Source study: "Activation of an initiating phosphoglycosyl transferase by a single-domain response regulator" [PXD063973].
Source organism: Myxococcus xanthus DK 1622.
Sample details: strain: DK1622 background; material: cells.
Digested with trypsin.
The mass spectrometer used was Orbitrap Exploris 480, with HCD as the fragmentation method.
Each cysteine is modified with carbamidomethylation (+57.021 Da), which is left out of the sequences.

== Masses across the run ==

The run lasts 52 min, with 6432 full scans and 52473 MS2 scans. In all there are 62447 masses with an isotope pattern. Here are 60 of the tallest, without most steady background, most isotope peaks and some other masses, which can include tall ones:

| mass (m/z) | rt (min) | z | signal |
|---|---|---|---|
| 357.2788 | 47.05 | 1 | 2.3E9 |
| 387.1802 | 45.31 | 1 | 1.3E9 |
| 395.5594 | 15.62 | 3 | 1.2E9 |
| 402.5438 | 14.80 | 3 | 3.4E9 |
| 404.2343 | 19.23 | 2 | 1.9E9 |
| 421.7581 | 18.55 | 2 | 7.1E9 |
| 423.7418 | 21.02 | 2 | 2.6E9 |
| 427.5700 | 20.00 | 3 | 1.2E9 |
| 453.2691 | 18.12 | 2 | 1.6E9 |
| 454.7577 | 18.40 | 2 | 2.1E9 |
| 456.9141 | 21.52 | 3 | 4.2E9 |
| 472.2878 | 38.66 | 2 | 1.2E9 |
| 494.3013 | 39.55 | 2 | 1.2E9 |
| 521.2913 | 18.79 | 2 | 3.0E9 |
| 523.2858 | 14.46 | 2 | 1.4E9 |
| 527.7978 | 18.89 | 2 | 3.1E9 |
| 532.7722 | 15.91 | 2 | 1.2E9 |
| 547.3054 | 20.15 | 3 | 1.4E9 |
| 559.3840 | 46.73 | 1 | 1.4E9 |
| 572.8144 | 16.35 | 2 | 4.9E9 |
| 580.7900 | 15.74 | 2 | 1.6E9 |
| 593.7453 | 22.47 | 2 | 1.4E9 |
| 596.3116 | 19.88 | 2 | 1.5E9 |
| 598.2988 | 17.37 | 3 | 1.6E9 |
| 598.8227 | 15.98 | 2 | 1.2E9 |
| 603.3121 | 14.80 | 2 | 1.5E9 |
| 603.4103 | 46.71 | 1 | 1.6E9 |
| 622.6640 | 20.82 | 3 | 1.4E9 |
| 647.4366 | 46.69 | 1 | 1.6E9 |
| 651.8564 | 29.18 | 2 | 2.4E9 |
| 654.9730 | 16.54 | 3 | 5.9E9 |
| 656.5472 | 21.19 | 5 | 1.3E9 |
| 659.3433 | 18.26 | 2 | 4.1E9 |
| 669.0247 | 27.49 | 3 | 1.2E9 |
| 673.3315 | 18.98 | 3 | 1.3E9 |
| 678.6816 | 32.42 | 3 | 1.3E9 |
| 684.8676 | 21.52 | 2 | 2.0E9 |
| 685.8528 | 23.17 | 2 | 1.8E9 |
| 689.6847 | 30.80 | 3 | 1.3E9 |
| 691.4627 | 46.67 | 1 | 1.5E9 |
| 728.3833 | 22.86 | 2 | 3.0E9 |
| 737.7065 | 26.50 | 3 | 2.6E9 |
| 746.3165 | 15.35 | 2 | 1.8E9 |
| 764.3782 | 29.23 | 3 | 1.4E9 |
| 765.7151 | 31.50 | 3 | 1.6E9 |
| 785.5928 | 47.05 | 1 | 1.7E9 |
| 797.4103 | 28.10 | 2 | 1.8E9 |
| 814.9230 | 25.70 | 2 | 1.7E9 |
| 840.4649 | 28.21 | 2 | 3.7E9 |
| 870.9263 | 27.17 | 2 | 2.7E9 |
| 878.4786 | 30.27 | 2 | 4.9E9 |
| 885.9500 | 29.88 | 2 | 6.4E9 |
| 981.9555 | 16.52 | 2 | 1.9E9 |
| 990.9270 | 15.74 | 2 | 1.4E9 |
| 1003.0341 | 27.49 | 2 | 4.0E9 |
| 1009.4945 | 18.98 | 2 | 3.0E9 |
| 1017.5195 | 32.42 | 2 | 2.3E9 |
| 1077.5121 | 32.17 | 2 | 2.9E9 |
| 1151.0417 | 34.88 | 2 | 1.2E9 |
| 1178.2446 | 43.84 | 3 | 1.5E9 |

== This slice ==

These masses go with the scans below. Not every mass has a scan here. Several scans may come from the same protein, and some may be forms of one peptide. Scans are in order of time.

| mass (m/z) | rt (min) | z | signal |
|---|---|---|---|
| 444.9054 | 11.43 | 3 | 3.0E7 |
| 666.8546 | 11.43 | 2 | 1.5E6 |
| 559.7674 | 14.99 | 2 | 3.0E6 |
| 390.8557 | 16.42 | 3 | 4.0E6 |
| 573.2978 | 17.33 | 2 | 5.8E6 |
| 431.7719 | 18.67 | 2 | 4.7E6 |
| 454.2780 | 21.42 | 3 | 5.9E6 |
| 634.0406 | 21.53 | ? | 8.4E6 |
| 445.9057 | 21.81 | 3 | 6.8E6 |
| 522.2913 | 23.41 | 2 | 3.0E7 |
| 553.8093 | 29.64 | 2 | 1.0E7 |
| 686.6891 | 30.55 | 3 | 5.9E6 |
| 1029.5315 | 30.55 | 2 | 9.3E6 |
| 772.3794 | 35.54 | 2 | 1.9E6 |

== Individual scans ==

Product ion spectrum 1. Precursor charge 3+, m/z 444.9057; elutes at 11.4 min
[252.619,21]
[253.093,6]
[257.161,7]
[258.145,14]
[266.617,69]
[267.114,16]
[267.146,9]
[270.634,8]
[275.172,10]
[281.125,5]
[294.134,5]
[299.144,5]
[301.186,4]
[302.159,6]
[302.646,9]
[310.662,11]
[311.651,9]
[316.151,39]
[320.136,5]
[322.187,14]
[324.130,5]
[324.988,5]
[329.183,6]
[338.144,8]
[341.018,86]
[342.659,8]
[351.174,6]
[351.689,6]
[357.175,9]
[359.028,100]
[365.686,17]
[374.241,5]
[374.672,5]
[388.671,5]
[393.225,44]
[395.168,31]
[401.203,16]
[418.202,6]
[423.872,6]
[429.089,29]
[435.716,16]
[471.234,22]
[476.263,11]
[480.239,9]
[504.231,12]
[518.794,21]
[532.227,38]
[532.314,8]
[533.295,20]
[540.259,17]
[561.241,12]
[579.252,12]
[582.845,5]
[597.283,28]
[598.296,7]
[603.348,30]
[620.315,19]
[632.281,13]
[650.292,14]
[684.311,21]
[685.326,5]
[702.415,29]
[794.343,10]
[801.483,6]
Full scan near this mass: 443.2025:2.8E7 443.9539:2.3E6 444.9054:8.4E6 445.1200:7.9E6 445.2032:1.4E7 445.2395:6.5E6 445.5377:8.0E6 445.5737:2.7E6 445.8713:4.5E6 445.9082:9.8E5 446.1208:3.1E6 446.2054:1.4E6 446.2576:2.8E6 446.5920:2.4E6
Peak assignments: 275.172 = y2 +QK, 374.241 = y3 +V, 532.314 = y5 +SA, 603.348 = y6 +A, 702.415 = y7 +V, 801.483 = y8 +V, 253.093 = b2 +HD, 324.130 = b3 +A, 395.168 = b4 +A, 532.227 = b5 +H, 266.617 = b5^2, 316.151 = b6^2 +V, 365.686 = b7^2 +V, 401.203 = b8^2 +A, 480.239 = b10^2 +SA, 257.161 = y2-18, 258.145 = y2-17, 435.716 = b9-18^2, 471.234 = b10-18^2, 504.231 = a5, 329.183 = internal VASA
Putative peptide: HDAAHVVASAVQK
ID confidence: confident, 99%
From: Threonine--tRNA ligase (thrS, Q1D6E3)
Probable co-eluting peptide: AEHGPSASGM[Oxidation]AFR (3+), giving 322.187 = y2, 338.144 = b3, 393.225 = y3, 540.259 = y4, 579.252 = b6, 597.283 = y5, 650.292 = b7, 684.311 = y6, 794.343 = b9

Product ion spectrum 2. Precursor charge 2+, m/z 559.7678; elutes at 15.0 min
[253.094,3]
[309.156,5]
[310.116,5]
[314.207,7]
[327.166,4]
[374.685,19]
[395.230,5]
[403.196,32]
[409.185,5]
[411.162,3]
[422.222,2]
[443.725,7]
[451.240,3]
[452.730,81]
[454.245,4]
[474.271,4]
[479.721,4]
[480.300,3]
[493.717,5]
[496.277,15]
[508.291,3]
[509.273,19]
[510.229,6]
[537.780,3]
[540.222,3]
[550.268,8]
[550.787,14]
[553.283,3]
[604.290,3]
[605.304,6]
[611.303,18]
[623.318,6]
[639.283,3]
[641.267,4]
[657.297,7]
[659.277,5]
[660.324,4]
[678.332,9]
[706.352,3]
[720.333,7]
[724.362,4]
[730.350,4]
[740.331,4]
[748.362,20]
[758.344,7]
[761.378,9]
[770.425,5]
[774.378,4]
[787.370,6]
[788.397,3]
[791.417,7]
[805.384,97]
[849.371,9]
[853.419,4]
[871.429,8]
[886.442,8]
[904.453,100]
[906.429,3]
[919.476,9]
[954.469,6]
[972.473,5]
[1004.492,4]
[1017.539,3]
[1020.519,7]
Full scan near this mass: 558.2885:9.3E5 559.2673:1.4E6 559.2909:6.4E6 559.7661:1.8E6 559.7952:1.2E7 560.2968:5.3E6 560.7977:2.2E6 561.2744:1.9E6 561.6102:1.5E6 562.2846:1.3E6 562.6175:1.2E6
Peak assignments: 474.271 = y4, 605.304 = y5 +M, 720.333 = y6 +D, 510.229 = y9^2 +NGQ
Putative peptide: VNGQDMDLAR
ID confidence: probable, 90%
From: Threonine--tRNA ligase (thrS, Q1D6E3)

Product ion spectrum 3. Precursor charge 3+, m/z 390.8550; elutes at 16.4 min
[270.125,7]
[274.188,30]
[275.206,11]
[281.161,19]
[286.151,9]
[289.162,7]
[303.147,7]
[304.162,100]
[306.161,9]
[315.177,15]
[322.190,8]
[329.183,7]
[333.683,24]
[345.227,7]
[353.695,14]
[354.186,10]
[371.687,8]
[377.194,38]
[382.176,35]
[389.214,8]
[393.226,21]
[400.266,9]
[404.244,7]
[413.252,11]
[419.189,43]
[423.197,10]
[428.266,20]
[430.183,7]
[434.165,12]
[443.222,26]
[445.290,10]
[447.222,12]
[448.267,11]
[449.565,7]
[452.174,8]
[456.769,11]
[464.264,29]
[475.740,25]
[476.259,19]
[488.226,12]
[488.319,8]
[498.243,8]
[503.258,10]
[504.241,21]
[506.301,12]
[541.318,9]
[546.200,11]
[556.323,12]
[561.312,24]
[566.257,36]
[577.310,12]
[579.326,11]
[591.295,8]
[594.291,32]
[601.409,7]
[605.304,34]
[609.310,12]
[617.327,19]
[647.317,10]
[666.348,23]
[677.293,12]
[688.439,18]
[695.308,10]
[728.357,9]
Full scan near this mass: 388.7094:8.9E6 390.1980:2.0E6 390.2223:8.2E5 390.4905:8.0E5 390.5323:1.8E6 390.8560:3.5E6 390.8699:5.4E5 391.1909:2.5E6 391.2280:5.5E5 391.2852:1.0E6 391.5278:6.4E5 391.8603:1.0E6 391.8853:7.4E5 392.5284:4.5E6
Peak assignments: 304.162 = y2 +ER, 419.189 = y3 +D, 566.257 = y4 +F, 475.740 = y7^2 +RVE, 377.194 = b3 +GYR, 476.259 = b4 +V, 605.304 = b5 +E, 286.151 = y2-18, 677.293 = y5-18, 448.267 = a4, 577.310 = a5
Putative peptide: GYRVEFDER
ID confidence: confident, 99%
From: Threonine--tRNA ligase (thrS, Q1D6E3)
Probable co-eluting peptide: RGTLQLDDVR (3+), giving 274.188 = y2, 315.177 = b3, 389.214 = y3, 504.241 = y4, 556.323 = b5, 617.327 = y5

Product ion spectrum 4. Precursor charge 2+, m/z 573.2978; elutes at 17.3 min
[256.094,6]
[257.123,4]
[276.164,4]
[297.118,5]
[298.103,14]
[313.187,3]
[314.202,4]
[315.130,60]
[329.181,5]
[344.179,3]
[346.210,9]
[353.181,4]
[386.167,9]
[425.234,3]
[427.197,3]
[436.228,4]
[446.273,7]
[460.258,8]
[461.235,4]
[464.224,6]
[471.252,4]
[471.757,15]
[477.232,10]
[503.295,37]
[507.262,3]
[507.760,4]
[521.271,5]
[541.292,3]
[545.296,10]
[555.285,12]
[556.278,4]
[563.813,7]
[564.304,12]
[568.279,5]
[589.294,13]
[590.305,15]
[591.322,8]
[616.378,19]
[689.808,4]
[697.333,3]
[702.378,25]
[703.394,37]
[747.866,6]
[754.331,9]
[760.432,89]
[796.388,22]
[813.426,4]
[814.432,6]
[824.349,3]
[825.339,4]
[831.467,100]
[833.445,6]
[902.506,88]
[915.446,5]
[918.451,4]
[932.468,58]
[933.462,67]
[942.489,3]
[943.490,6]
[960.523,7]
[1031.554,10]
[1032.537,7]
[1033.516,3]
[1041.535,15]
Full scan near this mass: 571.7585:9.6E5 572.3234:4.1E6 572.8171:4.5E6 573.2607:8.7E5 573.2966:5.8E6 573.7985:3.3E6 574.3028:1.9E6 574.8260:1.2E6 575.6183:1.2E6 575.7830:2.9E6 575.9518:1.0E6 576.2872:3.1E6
Peak assignments: 276.164 = y2 +TR, 446.273 = y4 +GL, 503.295 = y5 +G, 616.378 = y6 +L, 760.432 = y8 +GS, 831.467 = y9 +A, 902.506 = y10 +A, 1031.554 = y11 +E, 315.130 = b3 +NEA, 386.167 = b4 +A, 507.760 = y11-17^2, 297.118 = b3-18, 298.103 = b3-17, 329.181 = internal AGSL
Putative peptide: NEAAGSLGGLTR
ID confidence: confident, 99%
From: Threonine--tRNA ligase (thrS, Q1D6E3)
Probable co-eluting peptide: LVTELENQAK (2+), giving 346.210 = y3, 589.294 = y5, 702.378 = y6, 932.468 = y8

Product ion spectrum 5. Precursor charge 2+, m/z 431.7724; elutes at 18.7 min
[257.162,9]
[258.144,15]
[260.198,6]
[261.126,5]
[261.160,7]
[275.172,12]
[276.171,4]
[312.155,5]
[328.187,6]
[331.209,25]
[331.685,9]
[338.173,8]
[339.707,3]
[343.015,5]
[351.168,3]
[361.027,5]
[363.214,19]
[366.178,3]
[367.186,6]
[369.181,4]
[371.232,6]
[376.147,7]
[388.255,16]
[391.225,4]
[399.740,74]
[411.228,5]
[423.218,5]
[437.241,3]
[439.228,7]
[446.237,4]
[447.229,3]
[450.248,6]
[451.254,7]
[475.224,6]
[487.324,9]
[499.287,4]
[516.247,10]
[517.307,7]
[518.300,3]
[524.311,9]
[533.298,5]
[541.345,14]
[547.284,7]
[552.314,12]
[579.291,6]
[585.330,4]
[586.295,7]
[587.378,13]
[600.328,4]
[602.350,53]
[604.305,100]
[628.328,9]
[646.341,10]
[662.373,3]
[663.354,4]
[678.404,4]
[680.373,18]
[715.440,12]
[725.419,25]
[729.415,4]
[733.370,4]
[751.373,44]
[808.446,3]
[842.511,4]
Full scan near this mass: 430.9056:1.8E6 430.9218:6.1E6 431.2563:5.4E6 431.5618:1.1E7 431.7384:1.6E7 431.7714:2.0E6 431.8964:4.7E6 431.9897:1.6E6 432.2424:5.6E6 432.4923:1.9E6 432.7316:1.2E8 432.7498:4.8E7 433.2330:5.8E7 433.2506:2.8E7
Peak assignments: 587.378 = y5, 276.171 = b2 +FK, 600.328 = b5-17
Putative peptide: FKVEIVK
ID confidence: possible, 55%
From: Threonine--tRNA ligase (thrS, Q1D6E3), if the peptide is right
Probable co-eluting peptide: M[Oxidation]IDVLQK (2+), giving 261.126 = b2, 275.172 = y2, 388.255 = y3, 475.224 = b4, 487.324 = y4, 602.350 = y5, 715.440 = y6

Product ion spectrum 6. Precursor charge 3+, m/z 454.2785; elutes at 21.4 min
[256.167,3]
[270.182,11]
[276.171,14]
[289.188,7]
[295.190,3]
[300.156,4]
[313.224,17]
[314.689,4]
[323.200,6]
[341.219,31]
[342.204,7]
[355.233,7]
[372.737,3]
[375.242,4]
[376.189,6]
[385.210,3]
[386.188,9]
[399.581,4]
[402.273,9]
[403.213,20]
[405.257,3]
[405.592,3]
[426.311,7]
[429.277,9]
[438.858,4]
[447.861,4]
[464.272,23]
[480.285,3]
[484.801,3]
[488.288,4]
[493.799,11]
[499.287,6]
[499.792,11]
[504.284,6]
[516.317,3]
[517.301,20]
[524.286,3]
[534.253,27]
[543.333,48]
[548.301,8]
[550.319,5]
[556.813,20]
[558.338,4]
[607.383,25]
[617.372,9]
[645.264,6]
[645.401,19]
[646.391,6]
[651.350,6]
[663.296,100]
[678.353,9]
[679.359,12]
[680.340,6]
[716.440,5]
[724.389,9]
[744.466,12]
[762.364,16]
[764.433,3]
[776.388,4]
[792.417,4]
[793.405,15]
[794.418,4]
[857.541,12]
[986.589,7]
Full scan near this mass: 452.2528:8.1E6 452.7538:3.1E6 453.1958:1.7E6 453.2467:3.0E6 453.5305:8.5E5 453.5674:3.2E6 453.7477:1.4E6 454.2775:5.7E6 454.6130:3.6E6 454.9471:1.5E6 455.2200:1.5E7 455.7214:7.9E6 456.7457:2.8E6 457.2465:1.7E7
Peak assignments: 289.188 = y3 +AAK, 402.273 = y4 +I, 517.301 = y5 +D, 645.401 = y6 +K, 323.200 = y6^2, 744.466 = y7 +V, 372.737 = y7^2, 857.541 = y8 +I, 429.277 = y8^2, 986.589 = y9 +E, 493.799 = y9^2, 543.333 = y10^2 +V, 607.383 = y11^2 +K, 405.257 = y11^3, 276.171 = b2 +FK, 375.242 = b3 +V, 504.284 = b4 +E, 617.372 = b5 +I, 716.440 = b6 +V, 480.285 = b8^2 +KD, 499.287 = y5-18, 314.689 = y6-17^2, 484.801 = y9-18^2, 256.167 = internal IAA, 300.156 = internal DIA, 342.204 = internal VEI, 405.592 = y11^3+i
Putative peptide: FKVEIVKDIAAK
ID confidence: confident, 99%
From: Threonine--tRNA ligase (thrS, Q1D6E3)

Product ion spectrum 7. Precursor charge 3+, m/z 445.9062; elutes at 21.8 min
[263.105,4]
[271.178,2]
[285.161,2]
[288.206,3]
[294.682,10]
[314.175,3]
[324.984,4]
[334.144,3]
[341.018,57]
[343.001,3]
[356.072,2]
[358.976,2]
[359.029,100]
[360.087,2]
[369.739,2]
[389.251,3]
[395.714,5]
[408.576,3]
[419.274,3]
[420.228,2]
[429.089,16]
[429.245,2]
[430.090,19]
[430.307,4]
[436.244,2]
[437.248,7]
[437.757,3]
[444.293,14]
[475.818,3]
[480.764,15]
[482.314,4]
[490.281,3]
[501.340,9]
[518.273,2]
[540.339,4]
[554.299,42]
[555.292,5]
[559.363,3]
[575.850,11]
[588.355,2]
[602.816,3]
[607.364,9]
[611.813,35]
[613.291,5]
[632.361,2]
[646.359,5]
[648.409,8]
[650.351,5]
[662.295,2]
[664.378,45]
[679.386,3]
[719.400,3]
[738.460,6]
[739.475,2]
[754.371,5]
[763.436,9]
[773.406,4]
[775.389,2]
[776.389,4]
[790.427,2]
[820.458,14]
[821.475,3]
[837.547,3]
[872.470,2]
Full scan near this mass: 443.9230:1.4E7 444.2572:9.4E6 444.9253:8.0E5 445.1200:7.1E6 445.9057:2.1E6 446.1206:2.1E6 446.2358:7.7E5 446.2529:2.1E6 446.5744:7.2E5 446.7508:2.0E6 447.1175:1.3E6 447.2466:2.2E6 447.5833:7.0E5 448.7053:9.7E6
Peak assignments: 588.355 = y5, 294.682 = y5^2, 790.427 = y7 +SD, 395.714 = y7^2, 480.764 = y9^2 +AV, 554.299 = y10^2 +F, 611.813 = y11^2 +D, 872.470 = y8-17, 436.244 = y8-18^2, 602.816 = y11-18^2
Putative peptide: IDFAVSDSIGRR
ID confidence: probable, 90%
From: Threonine--tRNA ligase (thrS, Q1D6E3)
Probable co-eluting peptide: AGDFAAIVK (2+), giving 501.340 = y5, 648.409 = y6, 763.436 = y7, 820.458 = y8

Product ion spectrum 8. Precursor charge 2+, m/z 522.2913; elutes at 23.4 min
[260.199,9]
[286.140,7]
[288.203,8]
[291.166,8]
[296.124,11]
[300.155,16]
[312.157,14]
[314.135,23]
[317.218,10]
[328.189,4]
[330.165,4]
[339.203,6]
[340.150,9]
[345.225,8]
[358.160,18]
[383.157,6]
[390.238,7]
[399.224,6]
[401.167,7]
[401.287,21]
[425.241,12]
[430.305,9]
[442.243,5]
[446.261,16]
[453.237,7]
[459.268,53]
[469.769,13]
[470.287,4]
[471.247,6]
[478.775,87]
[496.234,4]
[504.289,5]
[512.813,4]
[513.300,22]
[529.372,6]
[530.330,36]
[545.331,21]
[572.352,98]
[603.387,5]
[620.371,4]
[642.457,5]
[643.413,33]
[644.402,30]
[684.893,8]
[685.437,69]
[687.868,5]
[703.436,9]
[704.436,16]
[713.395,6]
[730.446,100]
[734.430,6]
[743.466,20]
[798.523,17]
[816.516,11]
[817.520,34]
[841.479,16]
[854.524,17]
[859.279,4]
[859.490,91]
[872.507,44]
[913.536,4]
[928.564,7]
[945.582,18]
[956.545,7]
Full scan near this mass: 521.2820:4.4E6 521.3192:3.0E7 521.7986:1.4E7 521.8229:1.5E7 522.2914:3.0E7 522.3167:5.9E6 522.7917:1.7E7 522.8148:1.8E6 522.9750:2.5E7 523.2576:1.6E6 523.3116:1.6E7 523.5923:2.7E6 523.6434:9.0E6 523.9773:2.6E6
Peak assignments: 288.203 = y2 +IR, 401.287 = y3 +L, 530.330 = y4 +E, 643.413 = y5 +L, 730.446 = y6 +S, 859.490 = y7 +E, 956.545 = y8 +P, 478.775 = y8^2, 314.135 = b3 +SPE, 401.167 = b4 +S, 513.300 = y4-17, 841.479 = y7-18, 469.769 = y8-18^2, 296.124 = b3-18, 383.157 = b4-18, 286.140 = a3, 312.157 = internal ESL-18, 330.165 = internal ESL
Putative peptide: SPESLELIR
ID confidence: confident, 99%
From: Threonine--tRNA ligase (thrS, Q1D6E3)
Probable co-eluting peptide: AVEVVVGELK (2+), giving 260.199 = y2, 300.155 = b3, 399.224 = b4, 446.261 = y4, 545.331 = y5, 644.402 = y6, 743.466 = y7, 872.507 = y8

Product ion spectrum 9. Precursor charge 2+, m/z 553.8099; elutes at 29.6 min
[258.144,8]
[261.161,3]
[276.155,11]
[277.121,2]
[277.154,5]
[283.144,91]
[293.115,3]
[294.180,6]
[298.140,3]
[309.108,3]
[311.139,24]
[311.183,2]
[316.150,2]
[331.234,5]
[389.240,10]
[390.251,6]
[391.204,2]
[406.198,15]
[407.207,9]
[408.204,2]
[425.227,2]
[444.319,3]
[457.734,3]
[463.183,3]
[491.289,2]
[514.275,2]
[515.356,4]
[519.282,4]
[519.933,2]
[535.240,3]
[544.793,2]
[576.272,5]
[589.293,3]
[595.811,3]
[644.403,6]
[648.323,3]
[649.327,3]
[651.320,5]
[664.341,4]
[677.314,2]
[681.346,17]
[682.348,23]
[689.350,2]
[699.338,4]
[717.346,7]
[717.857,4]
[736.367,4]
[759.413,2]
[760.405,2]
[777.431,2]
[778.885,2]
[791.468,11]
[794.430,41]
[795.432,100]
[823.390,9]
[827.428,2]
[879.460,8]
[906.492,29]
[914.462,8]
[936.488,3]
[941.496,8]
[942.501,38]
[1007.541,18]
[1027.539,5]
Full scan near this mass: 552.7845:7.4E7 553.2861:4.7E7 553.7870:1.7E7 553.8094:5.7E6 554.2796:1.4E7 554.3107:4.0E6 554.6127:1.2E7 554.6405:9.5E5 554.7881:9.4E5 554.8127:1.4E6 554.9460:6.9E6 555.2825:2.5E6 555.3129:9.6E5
Peak assignments: 331.234 = y3 +LAK, 444.319 = y4 +L, 515.356 = y5 +A, 644.403 = y6 +E, 791.468 = y7 +F, 906.492 = y8 +D, 1007.541 = y9 +T, 316.150 = b3 +VTD, 298.140 = b3-18, 942.501 = b9-18
Putative peptide: VTDFEALLAK
ID confidence: confident, 99%
From: Threonine--tRNA ligase (thrS, Q1D6E3)
Probable co-eluting peptide: YFLEYLEK (2+), giving 276.155 = y2, 311.139 = b2, 389.240 = y3, 681.346 = y5, 794.430 = y6, 941.496 = y7

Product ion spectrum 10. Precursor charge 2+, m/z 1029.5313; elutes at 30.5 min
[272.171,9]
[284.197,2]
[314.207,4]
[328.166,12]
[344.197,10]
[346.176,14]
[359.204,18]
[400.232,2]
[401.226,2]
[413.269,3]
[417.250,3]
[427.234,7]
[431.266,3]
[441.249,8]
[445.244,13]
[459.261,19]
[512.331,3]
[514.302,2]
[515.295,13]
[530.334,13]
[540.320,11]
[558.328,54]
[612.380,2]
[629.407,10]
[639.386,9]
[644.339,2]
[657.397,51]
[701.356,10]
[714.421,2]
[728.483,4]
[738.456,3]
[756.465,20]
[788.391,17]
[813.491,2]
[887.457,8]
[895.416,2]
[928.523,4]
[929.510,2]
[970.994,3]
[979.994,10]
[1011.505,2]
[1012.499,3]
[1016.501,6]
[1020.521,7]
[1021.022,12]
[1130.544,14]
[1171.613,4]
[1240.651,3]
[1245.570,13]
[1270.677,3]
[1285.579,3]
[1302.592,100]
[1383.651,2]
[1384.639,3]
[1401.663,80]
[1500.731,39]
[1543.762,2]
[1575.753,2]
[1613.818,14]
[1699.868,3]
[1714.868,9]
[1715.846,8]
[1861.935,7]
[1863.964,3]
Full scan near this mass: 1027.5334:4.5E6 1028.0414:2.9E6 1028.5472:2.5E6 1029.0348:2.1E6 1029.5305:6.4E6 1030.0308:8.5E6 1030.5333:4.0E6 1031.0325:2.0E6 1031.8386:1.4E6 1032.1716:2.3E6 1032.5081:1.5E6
Peak assignments: 272.171 = y2 +PR, 359.204 = y3 +S, 515.295 = y5 +GV, 644.339 = y6 +E, 701.356 = y7 +G, 788.391 = y8 +S, 887.457 = y9 +V, 1016.501 = y10 +E, 1130.544 = y11 +N, 1245.570 = y12 +D, 1302.592 = y13 +G, 1401.663 = y14 +V, 1500.731 = y15 +V, 1613.818 = y16 +L, 1714.868 = y17 +T, 1861.935 = y18 +F, 979.994 = y19^2 +P, 344.197 = b3 +VPF, 445.244 = b4 +T, 558.328 = b5 +L, 657.397 = b6 +V, 756.465 = b7 +V, 813.491 = b8 +G, 928.523 = b9 +D, 1270.677 = b12 +NEV, 1543.762 = b15 +SGE, 1699.868 = b17 +GV, 441.249 = y4-17, 1285.579 = y13-17, 1383.651 = y14-18, 1384.639 = y14-17, 970.994 = y19-18^2, 427.234 = b4-18, 540.320 = b5-18, 639.386 = b6-18, 738.456 = b7-18, 417.250 = a4, 530.334 = a5, 629.407 = a6, 1020.521 = parent-18^2, 1021.022 = parent-17^2, 314.207 = internal TLV, 328.166 = internal PFT-18, 346.176 = internal PFT, 459.261 = internal PFTL
Putative peptide: VPFTLVVGDNEVSGEGVSPR
ID confidence: confident, 99%
From: Threonine--tRNA ligase (thrS, Q1D6E3)

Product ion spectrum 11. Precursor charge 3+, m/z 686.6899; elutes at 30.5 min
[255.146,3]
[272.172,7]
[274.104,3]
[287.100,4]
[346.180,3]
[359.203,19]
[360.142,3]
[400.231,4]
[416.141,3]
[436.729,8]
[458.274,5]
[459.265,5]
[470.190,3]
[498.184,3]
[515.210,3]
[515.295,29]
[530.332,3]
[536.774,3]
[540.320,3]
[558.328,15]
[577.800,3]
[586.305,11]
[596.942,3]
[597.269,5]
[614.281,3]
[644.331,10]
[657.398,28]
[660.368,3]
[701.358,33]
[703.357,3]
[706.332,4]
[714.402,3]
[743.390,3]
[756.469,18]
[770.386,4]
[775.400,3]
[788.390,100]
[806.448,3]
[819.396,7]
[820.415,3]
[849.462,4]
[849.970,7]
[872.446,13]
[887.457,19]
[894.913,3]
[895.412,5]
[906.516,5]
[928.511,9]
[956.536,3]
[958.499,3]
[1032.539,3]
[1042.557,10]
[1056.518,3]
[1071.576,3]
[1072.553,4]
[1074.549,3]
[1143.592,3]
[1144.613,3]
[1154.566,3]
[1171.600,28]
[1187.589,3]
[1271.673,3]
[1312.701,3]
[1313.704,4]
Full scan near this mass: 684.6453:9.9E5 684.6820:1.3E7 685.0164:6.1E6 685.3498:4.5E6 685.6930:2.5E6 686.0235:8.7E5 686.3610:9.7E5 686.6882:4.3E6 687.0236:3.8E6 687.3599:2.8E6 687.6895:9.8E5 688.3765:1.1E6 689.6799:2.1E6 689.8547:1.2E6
The same neutral mass as scan 10, in a different charge state and at about the same time. Shared peaks include that scan's b9, y2, y3, y5, y6, y7, y8 and y9.
Peak assignments: 272.172 = y2 +PR, 359.203 = y3 +S, 458.274 = y4 +V, 515.295 = y5 +G, 644.331 = y6 +E, 701.358 = y7 +G, 788.390 = y8 +S, 887.457 = y9 +V, 558.328 = b5, 657.398 = b6 +V, 756.469 = b7 +V, 928.511 = b9 +GD, 1042.557 = b10 +N, 1171.600 = b11 +E, 255.146 = y2-17, 770.386 = y8-18, 614.281 = y12-18^2, 540.320 = b5-18, 1154.566 = b11-17, 530.332 = a5, 274.104 = internal SGE, 287.100 = internal GDN, 416.141 = internal GDNE
Putative peptide: VPFTLVVGDNEVSGEGVSPR
ID confidence: confident, 99%
From: Threonine--tRNA ligase (thrS, Q1D6E3)

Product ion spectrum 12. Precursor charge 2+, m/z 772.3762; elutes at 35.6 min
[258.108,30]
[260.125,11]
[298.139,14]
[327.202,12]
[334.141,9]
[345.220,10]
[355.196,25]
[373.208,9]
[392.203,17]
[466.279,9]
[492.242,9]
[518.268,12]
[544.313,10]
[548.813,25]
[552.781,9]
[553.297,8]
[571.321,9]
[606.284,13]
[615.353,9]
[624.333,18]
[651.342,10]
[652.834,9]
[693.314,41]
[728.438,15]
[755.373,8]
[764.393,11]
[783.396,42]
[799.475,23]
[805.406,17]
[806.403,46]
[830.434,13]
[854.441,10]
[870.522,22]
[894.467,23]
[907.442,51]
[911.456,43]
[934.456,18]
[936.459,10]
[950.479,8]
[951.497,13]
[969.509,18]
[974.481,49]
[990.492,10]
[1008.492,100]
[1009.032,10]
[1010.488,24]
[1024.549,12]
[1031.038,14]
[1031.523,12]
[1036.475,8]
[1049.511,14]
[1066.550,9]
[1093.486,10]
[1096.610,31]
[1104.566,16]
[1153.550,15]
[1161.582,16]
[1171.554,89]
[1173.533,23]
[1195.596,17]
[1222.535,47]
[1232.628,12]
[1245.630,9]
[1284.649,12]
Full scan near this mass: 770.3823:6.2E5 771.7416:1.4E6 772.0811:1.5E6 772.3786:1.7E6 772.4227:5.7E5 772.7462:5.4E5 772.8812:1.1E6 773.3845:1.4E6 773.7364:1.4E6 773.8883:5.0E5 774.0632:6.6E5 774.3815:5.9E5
Peak assignments: 492.242 = y3 +WMR, 606.284 = y4 +N, 693.314 = y5 +S, 806.403 = y6 +L, 907.442 = y7 +T, 1008.492 = y8 +T, 1171.554 = y9 +Y, 1284.649 = y10 +L, 260.125 = b3 +GTT, 373.208 = b4 +L, 990.492 = y8-18, 1153.550 = y9-18, 355.196 = b4-18, 518.268 = b5-18
Putative peptide: GTTLYTTLSNWMR
ID confidence: probable, 90%
From: Threonine--tRNA ligase (thrS, Q1D6E3)

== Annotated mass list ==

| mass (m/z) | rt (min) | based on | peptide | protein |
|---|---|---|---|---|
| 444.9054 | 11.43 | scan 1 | HDAAHVVASAVQK | thrS |
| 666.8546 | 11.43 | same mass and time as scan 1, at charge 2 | HDAAHVVASAVQK | thrS |
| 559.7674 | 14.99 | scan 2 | VNGQDMDLAR | thrS |
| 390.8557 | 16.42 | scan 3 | GYRVEFDER | thrS |
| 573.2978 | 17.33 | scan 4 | NEAAGSLGGLTR | thrS |
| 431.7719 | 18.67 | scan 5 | FKVEIVK (uncertain) | thrS, if the peptide is right |
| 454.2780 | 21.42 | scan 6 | FKVEIVKDIAAK | thrS |
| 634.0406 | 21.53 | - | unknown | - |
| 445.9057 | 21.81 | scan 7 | IDFAVSDSIGRR | thrS |
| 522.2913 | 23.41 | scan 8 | SPESLELIR | thrS |
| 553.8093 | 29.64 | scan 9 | VTDFEALLAK | thrS |
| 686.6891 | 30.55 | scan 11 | VPFTLVVGDNEVSGEGVSPR | thrS |
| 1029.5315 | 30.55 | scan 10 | VPFTLVVGDNEVSGEGVSPR | thrS |
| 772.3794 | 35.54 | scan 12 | GTTLYTTLSNWMR | thrS |

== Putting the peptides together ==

- Scans 1, 2, 3, 4, 6, 7, 8, 9, 10, 11 and 12: 10 peptides of Threonine--tRNA ligase (thrS, Q1D6E3). These scans cover residues 44-53, 68-89, 159-170, 275-287, 372-383, 473-484, 573-581, 597-616 and 628-637 of its 642 residues. Scan 5 may belong here too.